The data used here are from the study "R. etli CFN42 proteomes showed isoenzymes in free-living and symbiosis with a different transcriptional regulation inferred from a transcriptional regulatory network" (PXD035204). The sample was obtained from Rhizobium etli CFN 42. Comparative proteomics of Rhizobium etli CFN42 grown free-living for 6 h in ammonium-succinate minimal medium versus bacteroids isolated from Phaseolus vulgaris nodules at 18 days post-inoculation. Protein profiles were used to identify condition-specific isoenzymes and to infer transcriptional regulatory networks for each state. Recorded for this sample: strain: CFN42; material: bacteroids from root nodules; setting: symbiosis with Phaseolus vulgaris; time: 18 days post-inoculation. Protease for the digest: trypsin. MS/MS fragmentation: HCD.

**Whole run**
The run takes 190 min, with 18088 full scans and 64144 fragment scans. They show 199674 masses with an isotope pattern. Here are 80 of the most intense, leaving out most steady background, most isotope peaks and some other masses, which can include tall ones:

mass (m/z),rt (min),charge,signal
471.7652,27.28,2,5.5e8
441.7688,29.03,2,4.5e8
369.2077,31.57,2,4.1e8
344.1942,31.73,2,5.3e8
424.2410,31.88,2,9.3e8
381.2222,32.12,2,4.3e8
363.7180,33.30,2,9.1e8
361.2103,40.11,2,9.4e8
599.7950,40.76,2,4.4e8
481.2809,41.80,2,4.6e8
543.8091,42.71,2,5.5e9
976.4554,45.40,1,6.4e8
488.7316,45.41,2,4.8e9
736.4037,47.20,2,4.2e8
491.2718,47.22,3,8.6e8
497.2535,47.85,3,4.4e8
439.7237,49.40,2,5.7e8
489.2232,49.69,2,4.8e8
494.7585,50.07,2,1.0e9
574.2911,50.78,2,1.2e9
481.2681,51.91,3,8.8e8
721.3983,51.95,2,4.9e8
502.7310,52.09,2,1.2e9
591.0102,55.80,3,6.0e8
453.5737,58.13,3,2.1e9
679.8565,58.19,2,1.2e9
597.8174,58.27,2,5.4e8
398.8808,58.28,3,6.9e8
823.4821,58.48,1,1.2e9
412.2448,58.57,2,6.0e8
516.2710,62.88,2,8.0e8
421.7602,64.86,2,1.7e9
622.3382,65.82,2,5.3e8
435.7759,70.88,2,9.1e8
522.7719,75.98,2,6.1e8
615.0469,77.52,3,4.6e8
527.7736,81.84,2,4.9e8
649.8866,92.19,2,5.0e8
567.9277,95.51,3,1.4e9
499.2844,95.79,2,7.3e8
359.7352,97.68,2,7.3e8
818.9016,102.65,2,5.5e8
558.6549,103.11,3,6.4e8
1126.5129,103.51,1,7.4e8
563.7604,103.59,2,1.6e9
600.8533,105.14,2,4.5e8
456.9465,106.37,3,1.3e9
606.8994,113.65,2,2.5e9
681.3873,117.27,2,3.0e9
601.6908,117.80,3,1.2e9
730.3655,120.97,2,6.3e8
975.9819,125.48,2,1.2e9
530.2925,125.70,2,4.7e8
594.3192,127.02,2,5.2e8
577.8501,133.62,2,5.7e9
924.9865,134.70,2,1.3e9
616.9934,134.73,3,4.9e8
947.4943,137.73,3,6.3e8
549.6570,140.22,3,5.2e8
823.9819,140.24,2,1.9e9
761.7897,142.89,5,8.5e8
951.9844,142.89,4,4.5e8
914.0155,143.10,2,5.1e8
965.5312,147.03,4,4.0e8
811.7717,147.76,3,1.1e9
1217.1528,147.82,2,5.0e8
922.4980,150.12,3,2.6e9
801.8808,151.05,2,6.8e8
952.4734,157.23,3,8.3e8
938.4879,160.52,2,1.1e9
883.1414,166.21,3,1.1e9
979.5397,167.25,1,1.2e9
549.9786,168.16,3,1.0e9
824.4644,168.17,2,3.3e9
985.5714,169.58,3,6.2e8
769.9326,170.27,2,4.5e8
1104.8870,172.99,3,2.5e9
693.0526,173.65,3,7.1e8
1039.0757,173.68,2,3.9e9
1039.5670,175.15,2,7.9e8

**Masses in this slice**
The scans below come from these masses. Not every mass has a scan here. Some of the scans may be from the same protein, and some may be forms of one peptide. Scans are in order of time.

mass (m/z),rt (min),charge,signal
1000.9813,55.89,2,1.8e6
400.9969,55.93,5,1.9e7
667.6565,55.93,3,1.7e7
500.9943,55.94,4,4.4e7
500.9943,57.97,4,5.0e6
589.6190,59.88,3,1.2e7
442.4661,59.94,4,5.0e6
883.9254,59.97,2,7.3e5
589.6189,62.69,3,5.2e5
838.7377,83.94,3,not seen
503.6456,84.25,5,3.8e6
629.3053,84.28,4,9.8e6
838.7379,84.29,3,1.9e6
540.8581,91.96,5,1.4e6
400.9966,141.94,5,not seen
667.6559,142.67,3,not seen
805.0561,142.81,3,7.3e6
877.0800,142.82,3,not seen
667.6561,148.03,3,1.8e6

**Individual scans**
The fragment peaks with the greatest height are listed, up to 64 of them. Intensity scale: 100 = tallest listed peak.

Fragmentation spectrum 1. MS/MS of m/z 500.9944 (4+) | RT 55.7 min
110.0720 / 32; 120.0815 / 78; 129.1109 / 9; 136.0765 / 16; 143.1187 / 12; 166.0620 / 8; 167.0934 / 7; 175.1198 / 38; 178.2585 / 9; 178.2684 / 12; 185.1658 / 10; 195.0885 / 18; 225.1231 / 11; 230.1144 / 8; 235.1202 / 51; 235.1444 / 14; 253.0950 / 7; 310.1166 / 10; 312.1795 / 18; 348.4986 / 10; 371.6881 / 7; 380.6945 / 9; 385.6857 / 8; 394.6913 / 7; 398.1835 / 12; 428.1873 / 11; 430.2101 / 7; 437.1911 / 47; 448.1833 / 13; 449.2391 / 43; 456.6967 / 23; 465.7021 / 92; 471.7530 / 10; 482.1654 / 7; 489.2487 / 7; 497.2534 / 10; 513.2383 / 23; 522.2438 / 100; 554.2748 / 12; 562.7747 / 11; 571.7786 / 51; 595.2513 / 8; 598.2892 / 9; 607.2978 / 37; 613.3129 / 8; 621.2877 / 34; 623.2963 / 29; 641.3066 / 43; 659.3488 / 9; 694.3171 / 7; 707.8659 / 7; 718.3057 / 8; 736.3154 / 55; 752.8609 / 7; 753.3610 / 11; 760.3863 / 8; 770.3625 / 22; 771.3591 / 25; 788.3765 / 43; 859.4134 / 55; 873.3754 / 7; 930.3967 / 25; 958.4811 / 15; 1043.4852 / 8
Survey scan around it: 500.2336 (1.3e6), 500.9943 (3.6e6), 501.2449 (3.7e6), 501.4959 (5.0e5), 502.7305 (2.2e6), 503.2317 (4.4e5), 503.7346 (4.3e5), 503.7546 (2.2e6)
Proposed sequence: PHYVGSFAVLGHDGDHHR, near certain, 99%
Source protein: Monophenol monooxygenase protein (RHE_PD00076, Q8KIL0)
Fragment assignments: 110.07 imm. H, 120.08 imm. F, 136.08 imm. Y, 167.09 GH-CO internal, 175.12 y1, 195.09 GH internal, 225.12 y3++, 235.12 b2, 253.10 HD internal, 310.12 GHD internal, 312.18 y2, 348.50 y9+++, 385.69 b7-H2O++, 394.69 b7++, 398.18 b3, 428.19 y7-H2O++, 430.21 b8++, 437.19 y7++, 449.24 y3, 456.70 y8-H2O++, 465.70 y8++, 497.25 b4, 513.24 y9-H2O++, 522.24 y9++, 554.27 b5, 562.77 y10-H2O++, 571.78 y10++, 598.29 y11-H2O++, 607.30 y11++, 613.31 a6, 621.29 y5, 623.30 b6-H2O, 641.31 b6, 718.31 y6-H2O, 736.32 y6, 752.86 y14++, 753.36 y14++ isotope, 760.39 a7, 770.36 b7-H2O, 788.38 b7, 859.41 b8, 873.38 y7, 930.40 y8, 958.48 b9, 1043.49 y9

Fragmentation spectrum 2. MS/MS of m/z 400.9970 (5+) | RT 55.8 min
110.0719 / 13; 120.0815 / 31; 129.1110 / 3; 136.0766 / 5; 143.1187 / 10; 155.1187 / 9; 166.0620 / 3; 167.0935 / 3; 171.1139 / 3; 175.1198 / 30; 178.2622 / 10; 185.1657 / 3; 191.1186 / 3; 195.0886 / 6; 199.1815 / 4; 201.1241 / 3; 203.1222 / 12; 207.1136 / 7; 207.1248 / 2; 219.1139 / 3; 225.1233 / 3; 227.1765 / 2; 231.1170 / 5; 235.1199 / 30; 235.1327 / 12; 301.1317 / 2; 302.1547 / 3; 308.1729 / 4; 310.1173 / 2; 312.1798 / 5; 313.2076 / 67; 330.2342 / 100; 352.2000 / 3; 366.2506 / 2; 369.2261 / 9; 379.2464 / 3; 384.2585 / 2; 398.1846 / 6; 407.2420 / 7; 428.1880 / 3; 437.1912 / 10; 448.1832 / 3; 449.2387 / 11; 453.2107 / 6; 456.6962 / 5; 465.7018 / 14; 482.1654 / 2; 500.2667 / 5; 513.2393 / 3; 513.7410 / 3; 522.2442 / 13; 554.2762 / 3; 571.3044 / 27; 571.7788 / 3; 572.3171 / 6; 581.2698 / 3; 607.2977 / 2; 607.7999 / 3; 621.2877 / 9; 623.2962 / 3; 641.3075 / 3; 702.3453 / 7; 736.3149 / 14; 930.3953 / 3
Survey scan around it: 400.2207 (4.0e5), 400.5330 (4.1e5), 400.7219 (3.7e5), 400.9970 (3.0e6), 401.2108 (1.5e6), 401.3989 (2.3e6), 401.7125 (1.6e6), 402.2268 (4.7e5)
Same neutral mass as scan 1, at another charge and at about the same time. Recurring here: scan 1's y5, y6, y7++, y8, y8++, y9++, y10++ and y11++.
Proposed sequence: PHYVGSFAVLGHDGDHHR, near certain, 99%
Source protein: Monophenol monooxygenase protein (RHE_PD00076, Q8KIL0)
Fragment assignments: 110.07 imm. H, 120.08 imm. F, 136.08 imm. Y, 175.12 y1, 207.12 a2, 225.12 y3++, 235.12 b2, 308.17 LGH internal, 310.12 GHD internal, 312.18 y2, 398.18 b3, 407.24 VLGH internal, 428.19 y7-H2O++, 437.19 y7++, 449.24 y3, 456.70 y8-H2O++, 465.70 y8++, 513.24 y9-H2O++, 513.74 y9-H2O++ isotope, 522.24 y9++, 554.28 b5, 571.78 y10++, 607.30 y11++, 607.80 y11++ isotope, 621.29 y5, 623.30 b6-H2O, 641.31 b6, 736.31 y6, 930.40 y8

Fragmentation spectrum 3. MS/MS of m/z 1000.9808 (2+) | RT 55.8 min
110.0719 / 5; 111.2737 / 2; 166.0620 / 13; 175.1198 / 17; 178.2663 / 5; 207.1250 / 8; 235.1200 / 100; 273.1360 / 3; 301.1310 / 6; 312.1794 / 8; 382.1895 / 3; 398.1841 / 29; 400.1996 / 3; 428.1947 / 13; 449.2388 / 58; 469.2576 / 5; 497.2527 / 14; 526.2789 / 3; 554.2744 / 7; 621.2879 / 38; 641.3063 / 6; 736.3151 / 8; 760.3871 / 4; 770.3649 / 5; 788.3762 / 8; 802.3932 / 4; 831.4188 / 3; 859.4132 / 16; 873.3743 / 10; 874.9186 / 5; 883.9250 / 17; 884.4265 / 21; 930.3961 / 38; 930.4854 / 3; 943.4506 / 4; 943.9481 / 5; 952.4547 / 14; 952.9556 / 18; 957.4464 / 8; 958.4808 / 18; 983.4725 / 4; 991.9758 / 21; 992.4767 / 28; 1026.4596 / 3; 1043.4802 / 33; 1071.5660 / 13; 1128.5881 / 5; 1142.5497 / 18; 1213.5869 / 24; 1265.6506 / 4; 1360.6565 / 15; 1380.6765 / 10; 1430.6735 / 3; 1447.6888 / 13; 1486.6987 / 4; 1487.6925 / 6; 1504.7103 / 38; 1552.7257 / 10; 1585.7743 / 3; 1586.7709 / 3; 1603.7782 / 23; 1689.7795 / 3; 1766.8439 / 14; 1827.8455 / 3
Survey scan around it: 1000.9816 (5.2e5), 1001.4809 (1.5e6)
The same neutral mass as scan 1, at another charge and at about the same time. Recurring here: that scan's y1, y2, y3, y5, y6, y7, y8 and y9.
Proposed sequence: PHYVGSFAVLGHDGDHHR, near certain, 99%
Source protein: Monophenol monooxygenase protein (RHE_PD00076, Q8KIL0)
Fragment assignments: 110.07 imm. H, 175.12 y1, 207.13 a2, 235.12 b2, 273.14 HY-CO internal, 301.13 HY internal, 312.18 y2, 398.18 b3, 400.20 HYV internal, 449.24 y3, 469.26 a4, 497.25 b4, 526.28 a5, 554.27 b5, 621.29 y5, 641.31 b6, 736.32 y6, 770.36 b7-H2O, 788.38 b7, 802.39 y15++, 831.42 a8, 859.41 b8, 873.37 y7, 874.92 y16-H2O++, 883.93 y16++, 884.43 y16++ isotope, 930.40 y8, 930.49 a9, 943.45 y17-H2O++, 943.95 y17-NH3++, 952.45 y17++, 952.96 y17++ isotope, 958.48 b9, 991.98 precursor-H2O++, 992.48 precursor-NH3++, 1026.46 y9-NH3, 1043.48 y9, 1071.57 b10, 1128.59 b11, 1142.55 y10, 1213.59 y11, 1265.65 b12, 1360.66 y12, 1380.68 b13, 1430.67 y13-NH3, 1447.69 y13, 1486.70 y14-H2O, 1487.69 y14-NH3, 1504.71 y14, 1552.73 b15, 1585.77 y15-H2O, 1586.77 y15-H2O isotope, 1603.78 y15, 1689.78 b16, 1766.84 y16

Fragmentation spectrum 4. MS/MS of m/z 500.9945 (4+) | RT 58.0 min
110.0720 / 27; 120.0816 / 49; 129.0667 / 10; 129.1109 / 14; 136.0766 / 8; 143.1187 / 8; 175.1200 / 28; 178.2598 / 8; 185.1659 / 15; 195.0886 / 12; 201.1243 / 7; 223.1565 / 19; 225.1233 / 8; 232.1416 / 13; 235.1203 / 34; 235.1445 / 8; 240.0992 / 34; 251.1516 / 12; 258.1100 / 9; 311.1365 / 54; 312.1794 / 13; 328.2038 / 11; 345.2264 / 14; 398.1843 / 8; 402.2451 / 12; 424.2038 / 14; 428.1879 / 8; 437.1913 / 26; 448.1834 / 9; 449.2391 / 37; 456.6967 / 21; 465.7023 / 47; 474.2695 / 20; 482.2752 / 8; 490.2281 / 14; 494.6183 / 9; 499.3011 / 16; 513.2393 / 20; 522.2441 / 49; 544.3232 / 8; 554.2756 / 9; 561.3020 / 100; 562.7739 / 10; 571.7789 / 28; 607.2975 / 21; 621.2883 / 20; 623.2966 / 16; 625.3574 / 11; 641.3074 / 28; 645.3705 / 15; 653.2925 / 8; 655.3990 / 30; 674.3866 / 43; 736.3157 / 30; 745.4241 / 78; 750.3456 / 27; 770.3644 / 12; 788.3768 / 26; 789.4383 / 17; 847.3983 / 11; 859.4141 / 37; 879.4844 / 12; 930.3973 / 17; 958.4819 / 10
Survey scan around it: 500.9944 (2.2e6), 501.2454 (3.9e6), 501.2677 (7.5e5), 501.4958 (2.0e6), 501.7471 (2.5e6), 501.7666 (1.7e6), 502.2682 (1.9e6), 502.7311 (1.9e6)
The same neutral mass as scan 2, at another charge, but 2 min later. The peaks in common include scan 2's y5, y6, y7++, y8, y8++, y9++, y10++ and y11++.
Proposed sequence: PHYVGSFAVLGHDGDHHR, near certain, 99%
Source protein: Monophenol monooxygenase protein (RHE_PD00076, Q8KIL0)
Fragment assignments: 110.07 imm. H, 120.08 imm. F, 136.08 imm. Y, 175.12 y1, 195.09 GH internal, 225.12 y3++, 235.12 b2, 312.18 y2, 398.18 b3, 428.19 y7-H2O++, 437.19 y7++, 449.24 y3, 456.70 y8-H2O++, 465.70 y8++, 513.24 y9-H2O++, 522.24 y9++, 554.28 b5, 562.77 y10-H2O++, 571.78 y10++, 607.30 y11++, 621.29 y5, 623.30 b6-H2O, 641.31 b6, 736.32 y6, 770.36 b7-H2O, 788.38 b7, 859.41 b8, 930.40 y8, 958.48 b9

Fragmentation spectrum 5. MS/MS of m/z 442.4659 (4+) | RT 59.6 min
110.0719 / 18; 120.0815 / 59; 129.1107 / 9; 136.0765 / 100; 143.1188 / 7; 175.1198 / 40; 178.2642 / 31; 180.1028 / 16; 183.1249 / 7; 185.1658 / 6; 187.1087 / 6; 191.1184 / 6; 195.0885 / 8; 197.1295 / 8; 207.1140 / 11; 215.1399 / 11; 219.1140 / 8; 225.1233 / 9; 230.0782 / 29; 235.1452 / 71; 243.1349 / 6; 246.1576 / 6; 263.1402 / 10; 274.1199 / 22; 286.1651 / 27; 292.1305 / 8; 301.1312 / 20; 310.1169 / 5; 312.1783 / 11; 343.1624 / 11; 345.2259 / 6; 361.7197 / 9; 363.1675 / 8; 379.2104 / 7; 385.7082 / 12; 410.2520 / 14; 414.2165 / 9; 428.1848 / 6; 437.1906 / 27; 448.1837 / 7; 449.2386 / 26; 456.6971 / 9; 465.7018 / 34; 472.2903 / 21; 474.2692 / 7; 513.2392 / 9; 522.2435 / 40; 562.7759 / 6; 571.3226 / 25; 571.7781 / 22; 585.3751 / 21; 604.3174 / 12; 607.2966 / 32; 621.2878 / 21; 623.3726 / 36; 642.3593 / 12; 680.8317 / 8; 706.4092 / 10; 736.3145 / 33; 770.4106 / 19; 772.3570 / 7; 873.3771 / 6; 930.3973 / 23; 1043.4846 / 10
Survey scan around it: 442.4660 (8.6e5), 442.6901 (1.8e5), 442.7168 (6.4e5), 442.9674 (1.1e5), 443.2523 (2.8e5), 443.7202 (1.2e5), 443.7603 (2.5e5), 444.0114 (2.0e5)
Relative to scan 3, the neutral mass is about 234.11 Da lighter. The peaks in common include scan 3's y1, y2, y3, y5, y6, y7, y8 and y9. Moved by the same mass: that scan's b4 to 263.14 (b2 here).
Proposed sequence: YVGSFAVLGHDGDHHR, near certain, 99%
Source protein: Monophenol monooxygenase protein (RHE_PD00076, Q8KIL0)
Fragment assignments: 110.07 imm. H, 120.08 imm. F, 136.08 imm. Y, 175.12 y1, 191.12 FA-CO internal, 195.09 GH internal, 219.11 FA internal, 225.12 y3++, 235.15 a2, 263.14 b2, 274.12 y4-NH3++, 292.13 GSF internal, 310.12 GHD internal, 312.18 y2, 363.17 GSFA internal, 428.18 y7-H2O++, 437.19 y7++, 449.24 y3, 456.70 y8-H2O++, 465.70 y8++, 513.24 y9-H2O++, 522.24 y9++, 562.78 y10-H2O++, 571.78 y10++, 607.30 y11++, 621.29 y5, 680.83 y12++, 736.31 y6, 873.38 y7, 930.40 y8, 1043.48 y9

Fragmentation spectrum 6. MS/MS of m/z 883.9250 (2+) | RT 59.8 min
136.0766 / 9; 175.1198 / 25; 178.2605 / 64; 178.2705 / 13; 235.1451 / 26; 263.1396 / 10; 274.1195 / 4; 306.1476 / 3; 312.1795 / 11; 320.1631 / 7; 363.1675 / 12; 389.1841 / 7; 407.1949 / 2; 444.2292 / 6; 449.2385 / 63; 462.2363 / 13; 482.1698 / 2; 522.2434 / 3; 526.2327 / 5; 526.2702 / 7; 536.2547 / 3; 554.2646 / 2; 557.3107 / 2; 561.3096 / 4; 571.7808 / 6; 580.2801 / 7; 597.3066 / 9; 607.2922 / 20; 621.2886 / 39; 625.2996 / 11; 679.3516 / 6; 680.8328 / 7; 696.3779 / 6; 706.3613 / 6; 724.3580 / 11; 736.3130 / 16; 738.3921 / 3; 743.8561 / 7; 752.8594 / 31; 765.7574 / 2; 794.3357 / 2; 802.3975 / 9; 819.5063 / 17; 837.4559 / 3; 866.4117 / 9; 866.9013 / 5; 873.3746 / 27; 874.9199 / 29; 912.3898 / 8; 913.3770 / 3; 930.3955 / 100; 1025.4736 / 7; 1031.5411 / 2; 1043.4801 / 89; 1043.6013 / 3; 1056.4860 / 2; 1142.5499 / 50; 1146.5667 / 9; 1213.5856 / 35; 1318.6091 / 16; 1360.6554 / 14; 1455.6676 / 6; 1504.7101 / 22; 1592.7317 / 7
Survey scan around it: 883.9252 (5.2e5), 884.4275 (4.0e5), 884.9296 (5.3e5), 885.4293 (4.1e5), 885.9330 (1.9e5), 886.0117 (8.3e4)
Same neutral mass as scan 5, at another charge and at about the same time. Shared peaks include that scan's y6, y7, y8, y9, y9++, y10++, y11++ and y12++.
Proposed sequence: YVGSFAVLGHDGDHHR, near certain, 99%
Source protein: Monophenol monooxygenase protein (RHE_PD00076, Q8KIL0)
Fragment assignments: 136.08 imm. Y, 175.12 y1, 235.15 a2, 263.14 b2, 306.15 SFA internal, 312.18 y2, 320.16 b3, 363.17 GSFA internal, 389.18 b4-H2O, 407.19 b4, 449.24 y3, 522.24 y9++, 526.27 a5, 536.25 b5-H2O, 554.26 b5, 571.78 y10++, 597.31 a6, 607.29 y11++, 621.29 y5, 625.30 b6, 680.83 y12++, 706.36 b7-H2O, 736.31 y6, 743.86 y14-H2O++, 752.86 y14++, 802.40 y15++, 837.46 b8, 873.37 y7, 874.92 precursor-H2O++, 912.39 y8-H2O, 913.38 y8-NH3, 930.40 y8, 1025.47 y9-H2O, 1031.54 b10, 1043.48 y9, 1142.55 y10, 1146.57 b11, 1213.59 y11, 1318.61 b13, 1360.66 y12, 1455.67 b14, 1504.71 y14, 1592.73 b15

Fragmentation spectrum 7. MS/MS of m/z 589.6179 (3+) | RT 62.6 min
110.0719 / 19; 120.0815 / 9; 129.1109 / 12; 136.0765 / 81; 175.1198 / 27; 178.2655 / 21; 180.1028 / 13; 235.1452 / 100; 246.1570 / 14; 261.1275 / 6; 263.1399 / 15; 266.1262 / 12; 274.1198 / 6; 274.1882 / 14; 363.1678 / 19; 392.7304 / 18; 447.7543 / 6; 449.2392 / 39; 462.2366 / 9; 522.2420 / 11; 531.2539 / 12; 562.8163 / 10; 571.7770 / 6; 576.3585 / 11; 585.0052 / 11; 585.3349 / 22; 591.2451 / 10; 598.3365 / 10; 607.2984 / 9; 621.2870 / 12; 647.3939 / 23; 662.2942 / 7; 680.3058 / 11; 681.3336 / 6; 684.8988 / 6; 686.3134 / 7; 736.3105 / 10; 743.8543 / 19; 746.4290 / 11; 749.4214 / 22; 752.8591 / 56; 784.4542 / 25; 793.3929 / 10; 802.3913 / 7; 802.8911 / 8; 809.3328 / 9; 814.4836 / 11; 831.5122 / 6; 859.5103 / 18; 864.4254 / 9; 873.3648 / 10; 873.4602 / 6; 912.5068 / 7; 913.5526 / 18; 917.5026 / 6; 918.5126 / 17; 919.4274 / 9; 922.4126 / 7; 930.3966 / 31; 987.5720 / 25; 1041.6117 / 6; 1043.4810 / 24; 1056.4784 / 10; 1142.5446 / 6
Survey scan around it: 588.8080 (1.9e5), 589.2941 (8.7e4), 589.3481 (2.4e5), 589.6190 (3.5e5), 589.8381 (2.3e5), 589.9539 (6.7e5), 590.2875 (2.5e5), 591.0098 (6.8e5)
The same neutral mass as scan 5, at another charge, but 3 min later. The peaks in common include scan 5's y5, y6, y7, y8, y9, y9++, y10++ and y11++.
Proposed sequence: YVGSFAVLGHDGDHHR, near certain, 99%
Source protein: Monophenol monooxygenase protein (RHE_PD00076, Q8KIL0)
Fragment assignments: 110.07 imm. H, 120.08 imm. F, 136.08 imm. Y, 175.12 y1, 235.15 a2, 263.14 b2, 274.12 y4-NH3++, 363.17 GSFA internal, 449.24 y3, 522.24 y9++, 571.78 y10++, 607.30 y11++, 621.29 y5, 736.31 y6, 743.85 y14-H2O++, 752.86 y14++, 793.39 y15-H2O++, 802.39 y15++, 802.89 y15++ isotope, 873.36 y7, 930.40 y8, 1043.48 y9, 1142.54 y10

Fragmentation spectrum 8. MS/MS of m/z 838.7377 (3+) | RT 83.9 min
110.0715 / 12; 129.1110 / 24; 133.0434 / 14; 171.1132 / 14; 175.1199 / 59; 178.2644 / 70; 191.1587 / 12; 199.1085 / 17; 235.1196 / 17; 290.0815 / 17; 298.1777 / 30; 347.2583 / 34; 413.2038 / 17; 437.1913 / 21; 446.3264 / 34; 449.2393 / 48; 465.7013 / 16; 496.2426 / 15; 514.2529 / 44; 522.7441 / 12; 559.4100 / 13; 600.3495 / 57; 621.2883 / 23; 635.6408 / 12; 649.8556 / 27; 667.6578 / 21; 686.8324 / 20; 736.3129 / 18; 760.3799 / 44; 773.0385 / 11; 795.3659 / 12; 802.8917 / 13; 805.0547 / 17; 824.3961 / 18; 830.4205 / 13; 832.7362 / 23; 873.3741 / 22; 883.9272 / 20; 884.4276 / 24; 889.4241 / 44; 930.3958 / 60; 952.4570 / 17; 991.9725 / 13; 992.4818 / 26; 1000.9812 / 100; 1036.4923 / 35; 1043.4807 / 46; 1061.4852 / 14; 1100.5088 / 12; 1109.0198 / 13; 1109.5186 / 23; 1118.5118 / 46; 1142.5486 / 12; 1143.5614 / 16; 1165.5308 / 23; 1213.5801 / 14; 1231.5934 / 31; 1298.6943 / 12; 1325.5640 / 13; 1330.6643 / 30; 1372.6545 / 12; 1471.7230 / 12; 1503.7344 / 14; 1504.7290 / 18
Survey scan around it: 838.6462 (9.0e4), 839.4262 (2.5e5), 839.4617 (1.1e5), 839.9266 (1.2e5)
Relative to scan 4, this peptide measures about 513.24 Da heavier. Recurring here: that scan's y1, y3, y5, y6, y7++, y8 and y8++. Moved by the same mass: scan 4's b8 to 1372.65 (b13 here), b9 to 1471.72 (b14 here).
Proposed sequence: TPVTDPHYVGSFAVLGHDGDHHR, near certain, 99%
Source protein: Monophenol monooxygenase protein (RHE_PD00076, Q8KIL0)
Fragment assignments: 110.07 imm. H, 171.11 a2, 175.12 y1, 199.11 b2, 235.12 PH internal, 298.18 b3, 413.20 PVTD internal, 437.19 y7++, 449.24 y3, 465.70 y8++, 496.24 b5-H2O, 514.25 b5, 621.29 y5, 686.83 b13++, 736.31 y6, 805.05 y22+++, 832.74 precursor-H2O+++, 873.37 y7, 883.93 y16++, 884.43 y16++ isotope, 930.40 y8, 952.46 y17++, 991.97 y18-H2O++, 992.48 b9-H2O, 1000.98 y18++, 1043.48 y9, 1100.51 y20-NH3++, 1109.02 y20++, 1109.52 y20++ isotope, 1142.55 y10, 1143.56 y10 isotope, 1213.58 y11, 1372.65 b13, 1471.72 b14

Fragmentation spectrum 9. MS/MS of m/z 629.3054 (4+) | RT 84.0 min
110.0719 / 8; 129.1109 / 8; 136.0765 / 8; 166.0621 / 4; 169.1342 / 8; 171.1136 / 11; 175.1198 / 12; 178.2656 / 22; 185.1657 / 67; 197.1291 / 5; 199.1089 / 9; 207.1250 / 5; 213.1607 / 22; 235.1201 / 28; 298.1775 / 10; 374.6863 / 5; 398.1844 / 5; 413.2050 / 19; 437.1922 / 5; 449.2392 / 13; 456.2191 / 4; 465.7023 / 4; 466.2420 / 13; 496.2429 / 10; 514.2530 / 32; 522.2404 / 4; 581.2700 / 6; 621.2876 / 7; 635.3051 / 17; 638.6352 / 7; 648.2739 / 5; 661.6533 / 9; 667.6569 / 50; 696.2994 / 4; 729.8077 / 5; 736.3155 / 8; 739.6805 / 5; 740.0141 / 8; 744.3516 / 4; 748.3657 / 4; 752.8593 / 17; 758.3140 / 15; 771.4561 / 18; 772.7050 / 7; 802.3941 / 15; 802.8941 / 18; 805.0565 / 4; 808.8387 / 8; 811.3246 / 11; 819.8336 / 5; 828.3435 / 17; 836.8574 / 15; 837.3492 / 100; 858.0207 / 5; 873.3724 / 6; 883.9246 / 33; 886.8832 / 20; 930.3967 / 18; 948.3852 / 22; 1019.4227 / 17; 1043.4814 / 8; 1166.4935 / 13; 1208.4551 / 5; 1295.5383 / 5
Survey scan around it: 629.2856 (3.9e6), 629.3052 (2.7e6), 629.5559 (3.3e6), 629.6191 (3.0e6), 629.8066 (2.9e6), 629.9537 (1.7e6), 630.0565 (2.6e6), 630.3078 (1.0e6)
The same neutral mass as scan 8, in a different charge state and at about the same time. The peaks in common include scan 8's y6, y7, y7++, y8, y8++, y9, y16++ and y22+++.
Proposed sequence: TPVTDPHYVGSFAVLGHDGDHHR, near certain, 99%
Source protein: Monophenol monooxygenase protein (RHE_PD00076, Q8KIL0)
Fragment assignments: 110.07 imm. H, 136.08 imm. Y, 171.11 a2, 175.12 y1, 199.11 b2, 298.18 b3, 374.69 b7++, 398.18 PHY internal, 413.21 PVTD internal, 437.19 y7++, 449.24 y3, 456.22 b8++, 465.70 y8++, 496.24 b5-H2O, 514.25 b5, 522.24 y9++, 621.29 y5, 635.31 y17+++, 667.66 y18+++, 736.32 y6, 739.68 y20+++, 740.01 y20+++ isotope, 744.35 y14-NH3++, 748.37 b7, 752.86 y14++, 772.71 y21+++, 802.39 y15++, 802.89 y15++ isotope, 805.06 y22+++, 873.37 y7, 883.92 y16++, 930.40 y8, 1043.48 y9

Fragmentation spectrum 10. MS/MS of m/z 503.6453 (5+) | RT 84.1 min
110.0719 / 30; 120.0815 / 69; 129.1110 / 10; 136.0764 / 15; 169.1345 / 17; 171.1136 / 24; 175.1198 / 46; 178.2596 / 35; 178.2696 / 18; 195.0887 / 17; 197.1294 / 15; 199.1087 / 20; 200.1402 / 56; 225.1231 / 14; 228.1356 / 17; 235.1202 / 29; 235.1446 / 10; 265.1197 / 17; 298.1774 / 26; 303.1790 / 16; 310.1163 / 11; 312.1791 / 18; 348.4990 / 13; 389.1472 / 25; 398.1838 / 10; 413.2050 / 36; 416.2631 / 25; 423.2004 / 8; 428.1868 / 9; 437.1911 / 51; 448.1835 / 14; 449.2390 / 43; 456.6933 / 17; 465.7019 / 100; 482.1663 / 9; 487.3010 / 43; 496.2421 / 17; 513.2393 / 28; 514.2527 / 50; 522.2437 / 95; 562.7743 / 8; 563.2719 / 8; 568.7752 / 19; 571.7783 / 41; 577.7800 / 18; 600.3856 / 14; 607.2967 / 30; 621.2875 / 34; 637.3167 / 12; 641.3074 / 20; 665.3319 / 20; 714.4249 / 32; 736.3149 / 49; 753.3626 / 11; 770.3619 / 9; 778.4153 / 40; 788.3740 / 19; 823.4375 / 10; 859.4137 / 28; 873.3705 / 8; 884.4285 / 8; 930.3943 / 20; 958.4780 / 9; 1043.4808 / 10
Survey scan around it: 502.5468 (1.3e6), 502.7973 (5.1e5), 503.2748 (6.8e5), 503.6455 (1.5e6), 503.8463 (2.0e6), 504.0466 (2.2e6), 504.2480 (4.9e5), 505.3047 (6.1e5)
The same neutral mass as scan 8, in a different charge state and at about the same time. Recurring here: scan 8's y3, y5, y6, y7, y7++, y8, y8++ and y9.
Proposed sequence: TPVTDPHYVGSFAVLGHDGDHHR, near certain, 99%
Source protein: Monophenol monooxygenase protein (RHE_PD00076, Q8KIL0)
Fragment assignments: 110.07 imm. H, 120.08 imm. F, 136.08 imm. Y, 169.13 PV-CO internal, 171.11 a2, 175.12 y1, 195.09 GH internal, 197.13 PV internal, 199.11 b2, 225.12 y3++, 235.12 PH internal, 298.18 b3, 310.12 GHD internal, 312.18 y2, 348.50 y9+++, 398.18 PHY internal, 413.21 PVTD internal, 423.20 LGHD internal, 428.19 y7-H2O++, 437.19 y7++, 449.24 y3, 456.69 y8-H2O++, 465.70 y8++, 496.24 b5-H2O, 513.24 y9-H2O++, 514.25 b5, 522.24 y9++, 562.77 y10-H2O++, 563.27 y10-H2O++ isotope, 568.78 b11-H2O++, 571.78 y10++, 577.78 b11++, 607.30 y11++, 621.29 y5, 641.31 PHYVGS internal, 736.31 y6, 873.37 y7, 930.39 y8, 1043.48 y9

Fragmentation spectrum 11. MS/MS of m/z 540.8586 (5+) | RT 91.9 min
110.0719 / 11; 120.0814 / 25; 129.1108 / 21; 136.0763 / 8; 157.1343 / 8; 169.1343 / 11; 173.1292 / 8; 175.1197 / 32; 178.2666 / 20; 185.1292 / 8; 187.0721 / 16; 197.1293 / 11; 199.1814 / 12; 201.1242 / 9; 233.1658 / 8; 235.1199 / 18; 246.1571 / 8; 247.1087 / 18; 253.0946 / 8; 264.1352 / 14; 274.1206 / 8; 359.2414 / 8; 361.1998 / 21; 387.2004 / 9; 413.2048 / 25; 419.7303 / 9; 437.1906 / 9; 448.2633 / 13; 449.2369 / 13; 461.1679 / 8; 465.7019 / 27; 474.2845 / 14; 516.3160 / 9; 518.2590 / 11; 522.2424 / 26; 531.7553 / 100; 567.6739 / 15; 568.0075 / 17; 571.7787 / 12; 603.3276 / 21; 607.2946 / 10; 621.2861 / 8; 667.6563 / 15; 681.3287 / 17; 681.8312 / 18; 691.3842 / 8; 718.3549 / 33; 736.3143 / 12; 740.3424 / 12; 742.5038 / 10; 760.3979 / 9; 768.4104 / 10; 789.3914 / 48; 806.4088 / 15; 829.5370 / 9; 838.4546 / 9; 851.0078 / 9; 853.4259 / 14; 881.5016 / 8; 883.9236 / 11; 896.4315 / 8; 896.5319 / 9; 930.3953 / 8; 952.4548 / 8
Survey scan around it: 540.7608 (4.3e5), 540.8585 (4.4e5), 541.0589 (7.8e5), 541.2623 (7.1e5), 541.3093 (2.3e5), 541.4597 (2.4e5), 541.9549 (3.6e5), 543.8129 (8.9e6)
Relative to scan 9, this peptide measures about 186.06 Da heavier. Shared peaks include scan 9's y5, y6, y7++, y8, y8++, y9++, y16++ and y18+++.
Proposed sequence: ADTPVTDPHYVGSFAVLGHDGDHHR, near certain, 99%
Source protein: Monophenol monooxygenase protein (RHE_PD00076, Q8KIL0)
Fragment assignments: 110.07 imm. H, 120.08 imm. F, 136.08 imm. Y, 175.12 y1, 187.07 b2, 274.12 y4-NH3++, 413.20 DTPV internal, 437.19 y7++, 449.24 y3, 465.70 y8++, 522.24 y9++, 571.78 y10++, 607.29 y11++, 621.29 y5, 667.66 y18+++, 736.31 y6, 883.92 y16++, 930.40 y8, 952.45 y17++
Apparently also in the isolation window: QYADEIWR, charge 2, m/z 540.76; its peaks: 361.20 y2, 474.28 y3, 603.33 y4, 718.35 y5, 789.39 y6

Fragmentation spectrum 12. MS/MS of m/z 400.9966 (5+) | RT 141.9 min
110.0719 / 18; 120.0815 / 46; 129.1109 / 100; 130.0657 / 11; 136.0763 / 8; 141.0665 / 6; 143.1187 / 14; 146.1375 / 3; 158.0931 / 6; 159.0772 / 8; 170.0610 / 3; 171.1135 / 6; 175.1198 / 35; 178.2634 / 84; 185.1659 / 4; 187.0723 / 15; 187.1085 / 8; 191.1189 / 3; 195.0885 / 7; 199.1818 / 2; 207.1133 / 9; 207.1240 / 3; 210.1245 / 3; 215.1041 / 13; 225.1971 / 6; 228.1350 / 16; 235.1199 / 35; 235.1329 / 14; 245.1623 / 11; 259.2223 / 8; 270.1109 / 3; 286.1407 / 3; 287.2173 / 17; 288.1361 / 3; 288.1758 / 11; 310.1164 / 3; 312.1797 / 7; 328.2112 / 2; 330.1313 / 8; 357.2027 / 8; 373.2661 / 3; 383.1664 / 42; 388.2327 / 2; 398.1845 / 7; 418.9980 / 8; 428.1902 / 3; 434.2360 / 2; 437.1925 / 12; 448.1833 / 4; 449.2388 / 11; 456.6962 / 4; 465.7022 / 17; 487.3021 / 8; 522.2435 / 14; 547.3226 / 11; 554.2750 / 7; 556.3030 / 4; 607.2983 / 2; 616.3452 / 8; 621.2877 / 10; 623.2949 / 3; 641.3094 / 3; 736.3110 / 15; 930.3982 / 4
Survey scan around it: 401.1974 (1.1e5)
Same neutral mass as scan 3, at another charge, but 86 min later. The peaks in common include that scan's b5, b6, y1, y2, y3, y5, y6 and y8.
Proposed sequence: PHYVGSFAVLGHDGDHHR, near certain, 99%
Source protein: Monophenol monooxygenase protein (RHE_PD00076, Q8KIL0)
Fragment assignments: 110.07 imm. H, 120.08 imm. F, 136.08 imm. Y, 158.09 y1-NH3, 175.12 y1, 207.12 a2, 235.12 b2, 310.12 GHD internal, 312.18 y2, 398.18 b3, 428.19 y7-H2O++, 437.19 y7++, 449.24 y3, 456.70 y8-H2O++, 465.70 y8++, 522.24 y9++, 554.28 b5, 607.30 y11++, 621.29 y5, 623.29 b6-H2O, 641.31 b6, 736.31 y6, 930.40 y8

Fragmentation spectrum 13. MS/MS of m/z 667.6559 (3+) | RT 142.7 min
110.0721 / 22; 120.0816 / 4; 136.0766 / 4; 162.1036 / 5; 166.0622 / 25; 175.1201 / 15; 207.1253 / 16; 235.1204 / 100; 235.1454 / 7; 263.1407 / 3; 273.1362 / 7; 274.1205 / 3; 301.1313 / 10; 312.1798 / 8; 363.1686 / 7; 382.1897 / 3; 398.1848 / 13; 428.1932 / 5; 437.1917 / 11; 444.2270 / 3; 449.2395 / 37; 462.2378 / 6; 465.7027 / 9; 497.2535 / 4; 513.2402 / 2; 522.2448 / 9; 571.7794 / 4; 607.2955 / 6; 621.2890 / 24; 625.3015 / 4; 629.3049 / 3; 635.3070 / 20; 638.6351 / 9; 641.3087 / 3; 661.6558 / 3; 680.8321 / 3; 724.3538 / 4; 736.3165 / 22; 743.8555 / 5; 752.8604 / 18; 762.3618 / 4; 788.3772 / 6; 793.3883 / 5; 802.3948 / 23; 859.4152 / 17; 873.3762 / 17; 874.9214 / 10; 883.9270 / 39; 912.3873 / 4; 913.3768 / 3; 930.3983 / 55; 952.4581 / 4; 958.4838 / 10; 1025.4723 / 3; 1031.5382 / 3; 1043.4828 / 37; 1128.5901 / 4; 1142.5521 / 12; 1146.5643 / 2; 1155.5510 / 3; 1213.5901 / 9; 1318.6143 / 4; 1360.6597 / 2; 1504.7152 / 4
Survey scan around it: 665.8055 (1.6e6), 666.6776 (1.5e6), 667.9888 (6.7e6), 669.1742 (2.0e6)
Same neutral mass as scan 12, in a different charge state. Shared peaks include scan 12's y3, y5, y6, y7++, y8, y8++, y9++ and y11++.
Proposed sequence: PHYVGSFAVLGHDGDHHR, near certain, 99%
Source protein: Monophenol monooxygenase protein (RHE_PD00076, Q8KIL0)
Fragment assignments: 110.07 imm. H, 120.08 imm. F, 136.08 imm. Y, 175.12 y1, 207.13 a2, 235.12 b2, 235.15 YV-CO internal, 263.14 YV internal, 273.14 HY-CO internal, 274.12 y4-NH3++, 301.13 HY internal, 312.18 y2, 363.17 GSFA internal, 398.18 b3, 437.19 y7++, 449.24 y3, 465.70 y8++, 497.25 b4, 513.24 y9-H2O++, 522.24 y9++, 571.78 y10++, 607.30 y11++, 621.29 y5, 635.31 y17+++, 641.31 b6, 661.66 precursor-H2O+++, 680.83 y12++, 724.35 y13++, 736.32 y6, 743.86 y14-H2O++, 752.86 y14++, 788.38 b7, 793.39 y15-H2O++, 802.39 y15++, 859.42 b8, 873.38 y7, 874.92 y16-H2O++, 883.93 y16++, 912.39 y8-H2O, 913.38 y8-NH3, 930.40 y8, 952.46 y17++, 958.48 b9, 1025.47 y9-H2O, 1043.48 y9, 1128.59 b11, 1142.55 y10, 1213.59 y11, 1360.66 y12, 1504.72 y14

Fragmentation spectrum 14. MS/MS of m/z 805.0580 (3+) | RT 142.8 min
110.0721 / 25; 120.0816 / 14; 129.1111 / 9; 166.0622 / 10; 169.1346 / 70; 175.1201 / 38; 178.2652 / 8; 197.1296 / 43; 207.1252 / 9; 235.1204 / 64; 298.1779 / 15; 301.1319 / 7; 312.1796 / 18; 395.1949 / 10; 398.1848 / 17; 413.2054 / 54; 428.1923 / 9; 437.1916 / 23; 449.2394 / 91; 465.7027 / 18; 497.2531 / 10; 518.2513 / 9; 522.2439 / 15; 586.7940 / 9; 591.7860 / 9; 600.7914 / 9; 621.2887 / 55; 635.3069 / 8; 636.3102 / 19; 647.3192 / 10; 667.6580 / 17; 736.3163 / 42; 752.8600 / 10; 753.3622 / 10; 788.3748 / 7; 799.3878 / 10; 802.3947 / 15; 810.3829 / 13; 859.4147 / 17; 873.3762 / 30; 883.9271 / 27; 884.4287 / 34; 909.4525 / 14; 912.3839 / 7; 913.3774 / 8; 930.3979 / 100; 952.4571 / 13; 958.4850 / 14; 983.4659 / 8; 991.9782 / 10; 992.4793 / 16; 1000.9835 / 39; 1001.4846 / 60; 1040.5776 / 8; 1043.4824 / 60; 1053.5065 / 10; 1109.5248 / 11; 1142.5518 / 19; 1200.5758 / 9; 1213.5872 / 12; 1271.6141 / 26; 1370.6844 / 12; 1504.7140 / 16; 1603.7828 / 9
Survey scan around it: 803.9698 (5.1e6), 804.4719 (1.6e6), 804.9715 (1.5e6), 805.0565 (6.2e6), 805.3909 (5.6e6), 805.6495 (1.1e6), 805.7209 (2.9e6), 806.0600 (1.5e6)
Compared with scan 10, the neutral mass is about 101.04 Da lighter. The peaks in common include scan 10's y5, y6, y7, y7++, y8, y8++, y9 and y9++. Moved by the same mass: that scan's b5 to 413.21 (b4 here).
Proposed sequence: PVTDPHYVGSFAVLGHDGDHHR, near certain, 99%
Source protein: Monophenol monooxygenase protein (RHE_PD00076, Q8KIL0)
Fragment assignments: 110.07 imm. H, 120.08 imm. F, 169.13 a2, 175.12 y1, 197.13 b2, 207.13 PH-CO internal, 235.12 PH internal, 298.18 b3, 301.13 HY internal, 312.18 y2, 395.19 b4-H2O, 398.18 PHY internal, 413.21 b4, 437.19 y7++, 449.24 y3, 465.70 y8++, 497.25 PHYV internal, 518.25 b10-H2O++, 522.24 y9++, 591.79 b11-H2O++, 600.79 b11++, 621.29 y5, 636.31 b12++, 647.32 b6, 736.32 y6, 752.86 y14++, 753.36 y14++ isotope, 799.39 precursor-NH3+++, 802.39 y15++, 810.38 b7, 873.38 y7, 883.93 y16++, 884.43 y16++ isotope, 909.45 b8, 912.38 y8-H2O, 913.38 y8-NH3, 930.40 y8, 952.46 y17++, 991.98 y18-H2O++, 992.48 y18-NH3++, 1000.98 y18++, 1001.48 y18++ isotope, 1043.48 y9, 1053.51 b10, 1142.55 y10, 1200.58 b11, 1213.59 y11, 1271.61 b12, 1370.68 b13, 1504.71 y14, 1603.78 y15

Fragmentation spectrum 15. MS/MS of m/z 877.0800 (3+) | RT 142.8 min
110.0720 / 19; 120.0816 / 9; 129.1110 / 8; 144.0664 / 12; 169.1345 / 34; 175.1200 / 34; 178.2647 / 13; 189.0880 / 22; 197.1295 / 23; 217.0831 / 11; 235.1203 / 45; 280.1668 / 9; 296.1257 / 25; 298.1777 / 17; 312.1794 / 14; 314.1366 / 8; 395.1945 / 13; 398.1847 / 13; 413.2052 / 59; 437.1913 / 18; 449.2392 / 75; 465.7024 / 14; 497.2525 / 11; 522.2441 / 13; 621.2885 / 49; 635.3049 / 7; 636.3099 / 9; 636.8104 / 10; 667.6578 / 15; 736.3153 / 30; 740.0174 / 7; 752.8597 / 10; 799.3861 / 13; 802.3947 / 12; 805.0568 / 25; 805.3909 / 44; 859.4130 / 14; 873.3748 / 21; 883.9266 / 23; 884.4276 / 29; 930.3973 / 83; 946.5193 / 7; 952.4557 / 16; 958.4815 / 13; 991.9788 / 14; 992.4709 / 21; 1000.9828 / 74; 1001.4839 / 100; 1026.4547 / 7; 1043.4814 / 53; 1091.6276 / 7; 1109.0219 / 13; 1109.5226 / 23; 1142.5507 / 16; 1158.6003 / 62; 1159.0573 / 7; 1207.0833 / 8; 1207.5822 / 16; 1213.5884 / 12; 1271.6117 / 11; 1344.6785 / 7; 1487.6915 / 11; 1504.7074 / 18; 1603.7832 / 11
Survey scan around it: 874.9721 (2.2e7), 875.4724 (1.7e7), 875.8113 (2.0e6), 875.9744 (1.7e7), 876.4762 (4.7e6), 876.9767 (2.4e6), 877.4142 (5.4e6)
Against scan 11, this peptide measures about 71.04 Da lighter. The peaks in common include that scan's y5, y6, y7++, y8, y8++, y9++, y16++ and y17++.
Proposed sequence: DTPVTDPHYVGSFAVLGHDGDHHR, near certain, 99%
Source protein: Monophenol monooxygenase protein (RHE_PD00076, Q8KIL0)
Fragment assignments: 110.07 imm. H, 120.08 imm. F, 169.13 PV-CO internal, 175.12 y1, 189.09 a2, 197.13 PV internal, 217.08 b2, 235.12 PH internal, 280.17 TPV-H2O internal, 296.13 b3-H2O, 298.18 TPV internal, 312.18 y2, 314.14 b3, 395.19 b4-H2O, 398.18 PHY internal, 413.21 b4, 437.19 y7++, 449.24 y3, 465.70 y8++, 497.25 PHYV internal, 522.24 y9++, 621.29 y5, 736.32 y6, 752.86 y14++, 802.39 y15++, 805.06 y22+++, 805.39 y22+++ isotope, 873.37 y7, 883.93 y16++, 884.43 y16++ isotope, 930.40 y8, 952.46 y17++, 991.98 y18-H2O++, 992.47 y18-NH3++, 1000.98 y18++, 1001.48 y18++ isotope, 1026.45 b9, 1043.48 y9, 1109.02 y20++, 1109.52 y20++ isotope, 1142.55 y10, 1207.08 y22++, 1207.58 y22++ isotope, 1213.59 y11, 1487.69 b14, 1504.71 y14, 1603.78 y15

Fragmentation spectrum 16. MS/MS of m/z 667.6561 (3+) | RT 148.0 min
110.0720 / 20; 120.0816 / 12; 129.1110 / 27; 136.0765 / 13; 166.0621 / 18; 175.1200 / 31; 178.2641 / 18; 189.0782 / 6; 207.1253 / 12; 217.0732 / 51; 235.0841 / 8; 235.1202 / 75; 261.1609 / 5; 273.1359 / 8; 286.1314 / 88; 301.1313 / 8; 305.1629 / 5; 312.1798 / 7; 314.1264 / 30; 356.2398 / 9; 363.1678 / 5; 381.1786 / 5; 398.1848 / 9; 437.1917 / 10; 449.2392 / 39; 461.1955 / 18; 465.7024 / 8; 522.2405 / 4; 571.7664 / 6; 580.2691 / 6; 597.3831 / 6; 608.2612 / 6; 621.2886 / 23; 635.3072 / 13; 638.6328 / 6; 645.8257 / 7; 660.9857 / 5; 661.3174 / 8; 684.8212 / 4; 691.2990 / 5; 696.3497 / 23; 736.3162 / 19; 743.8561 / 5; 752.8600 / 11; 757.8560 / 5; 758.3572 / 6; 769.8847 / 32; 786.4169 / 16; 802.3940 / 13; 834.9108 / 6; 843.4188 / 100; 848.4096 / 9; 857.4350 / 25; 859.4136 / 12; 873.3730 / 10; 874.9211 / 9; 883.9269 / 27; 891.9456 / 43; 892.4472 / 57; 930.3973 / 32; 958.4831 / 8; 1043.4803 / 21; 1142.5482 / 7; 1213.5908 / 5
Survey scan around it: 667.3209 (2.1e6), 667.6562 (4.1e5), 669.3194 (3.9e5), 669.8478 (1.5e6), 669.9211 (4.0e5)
The same neutral mass as scan 12, in a different charge state, but 6 min later. Recurring here: scan 12's y2, y3, y5, y6, y7++, y8, y8++ and y9++.
Proposed sequence: PHYVGSFAVLGHDGDHHR, near certain, 99%
Source protein: Monophenol monooxygenase protein (RHE_PD00076, Q8KIL0)
Fragment assignments: 110.07 imm. H, 120.08 imm. F, 136.08 imm. Y, 175.12 y1, 207.13 a2, 235.12 b2, 312.18 y2, 363.17 GSFA internal, 398.18 b3, 437.19 y7++, 449.24 y3, 465.70 y8++, 522.24 y9++, 621.29 y5, 635.31 y17+++, 736.32 y6, 743.86 y14-H2O++, 752.86 y14++, 802.39 y15++, 859.41 b8, 873.37 y7, 874.92 y16-H2O++, 883.93 y16++, 930.40 y8, 958.48 b9, 1043.48 y9, 1142.55 y10, 1213.59 y11

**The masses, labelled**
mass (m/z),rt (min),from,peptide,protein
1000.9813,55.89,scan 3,PHYVGSFAVLGHDGDHHR,Monophenol monooxygenase protein (Q8KIL0)
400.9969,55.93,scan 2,PHYVGSFAVLGHDGDHHR,Monophenol monooxygenase protein (Q8KIL0)
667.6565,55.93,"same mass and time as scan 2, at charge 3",PHYVGSFAVLGHDGDHHR,Monophenol monooxygenase protein (Q8KIL0)
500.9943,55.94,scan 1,PHYVGSFAVLGHDGDHHR,Monophenol monooxygenase protein (Q8KIL0)
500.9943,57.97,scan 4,PHYVGSFAVLGHDGDHHR,Monophenol monooxygenase protein (Q8KIL0)
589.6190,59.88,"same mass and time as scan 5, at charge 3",YVGSFAVLGHDGDHHR,Monophenol monooxygenase protein (Q8KIL0)
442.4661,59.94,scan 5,YVGSFAVLGHDGDHHR,Monophenol monooxygenase protein (Q8KIL0)
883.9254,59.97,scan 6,YVGSFAVLGHDGDHHR,Monophenol monooxygenase protein (Q8KIL0)
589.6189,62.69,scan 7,YVGSFAVLGHDGDHHR,Monophenol monooxygenase protein (Q8KIL0)
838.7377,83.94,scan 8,TPVTDPHYVGSFAVLGHDGDHHR,Monophenol monooxygenase protein (Q8KIL0)
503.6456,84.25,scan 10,TPVTDPHYVGSFAVLGHDGDHHR,Monophenol monooxygenase protein (Q8KIL0)
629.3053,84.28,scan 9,TPVTDPHYVGSFAVLGHDGDHHR,Monophenol monooxygenase protein (Q8KIL0)
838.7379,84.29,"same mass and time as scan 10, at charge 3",TPVTDPHYVGSFAVLGHDGDHHR,Monophenol monooxygenase protein (Q8KIL0)
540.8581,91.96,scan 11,ADTPVTDPHYVGSFAVLGHDGDHHR,Monophenol monooxygenase protein (Q8KIL0)
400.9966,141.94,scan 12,PHYVGSFAVLGHDGDHHR,Monophenol monooxygenase protein (Q8KIL0)
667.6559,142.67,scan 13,PHYVGSFAVLGHDGDHHR,Monophenol monooxygenase protein (Q8KIL0)
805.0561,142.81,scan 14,PVTDPHYVGSFAVLGHDGDHHR,Monophenol monooxygenase protein (Q8KIL0)
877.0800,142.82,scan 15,DTPVTDPHYVGSFAVLGHDGDHHR,Monophenol monooxygenase protein (Q8KIL0)
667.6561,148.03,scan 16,PHYVGSFAVLGHDGDHHR,Monophenol monooxygenase protein (Q8KIL0)

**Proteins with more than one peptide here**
- Scans 1, 2, 3, 4, 5, 6, 7, 8, 9, 10, 11, 12, 13, 14, 15 and 16: 6 peptides of Monophenol monooxygenase protein (RHE_PD00076, Q8KIL0). These scans cover residues 529-553 of its 609 residues.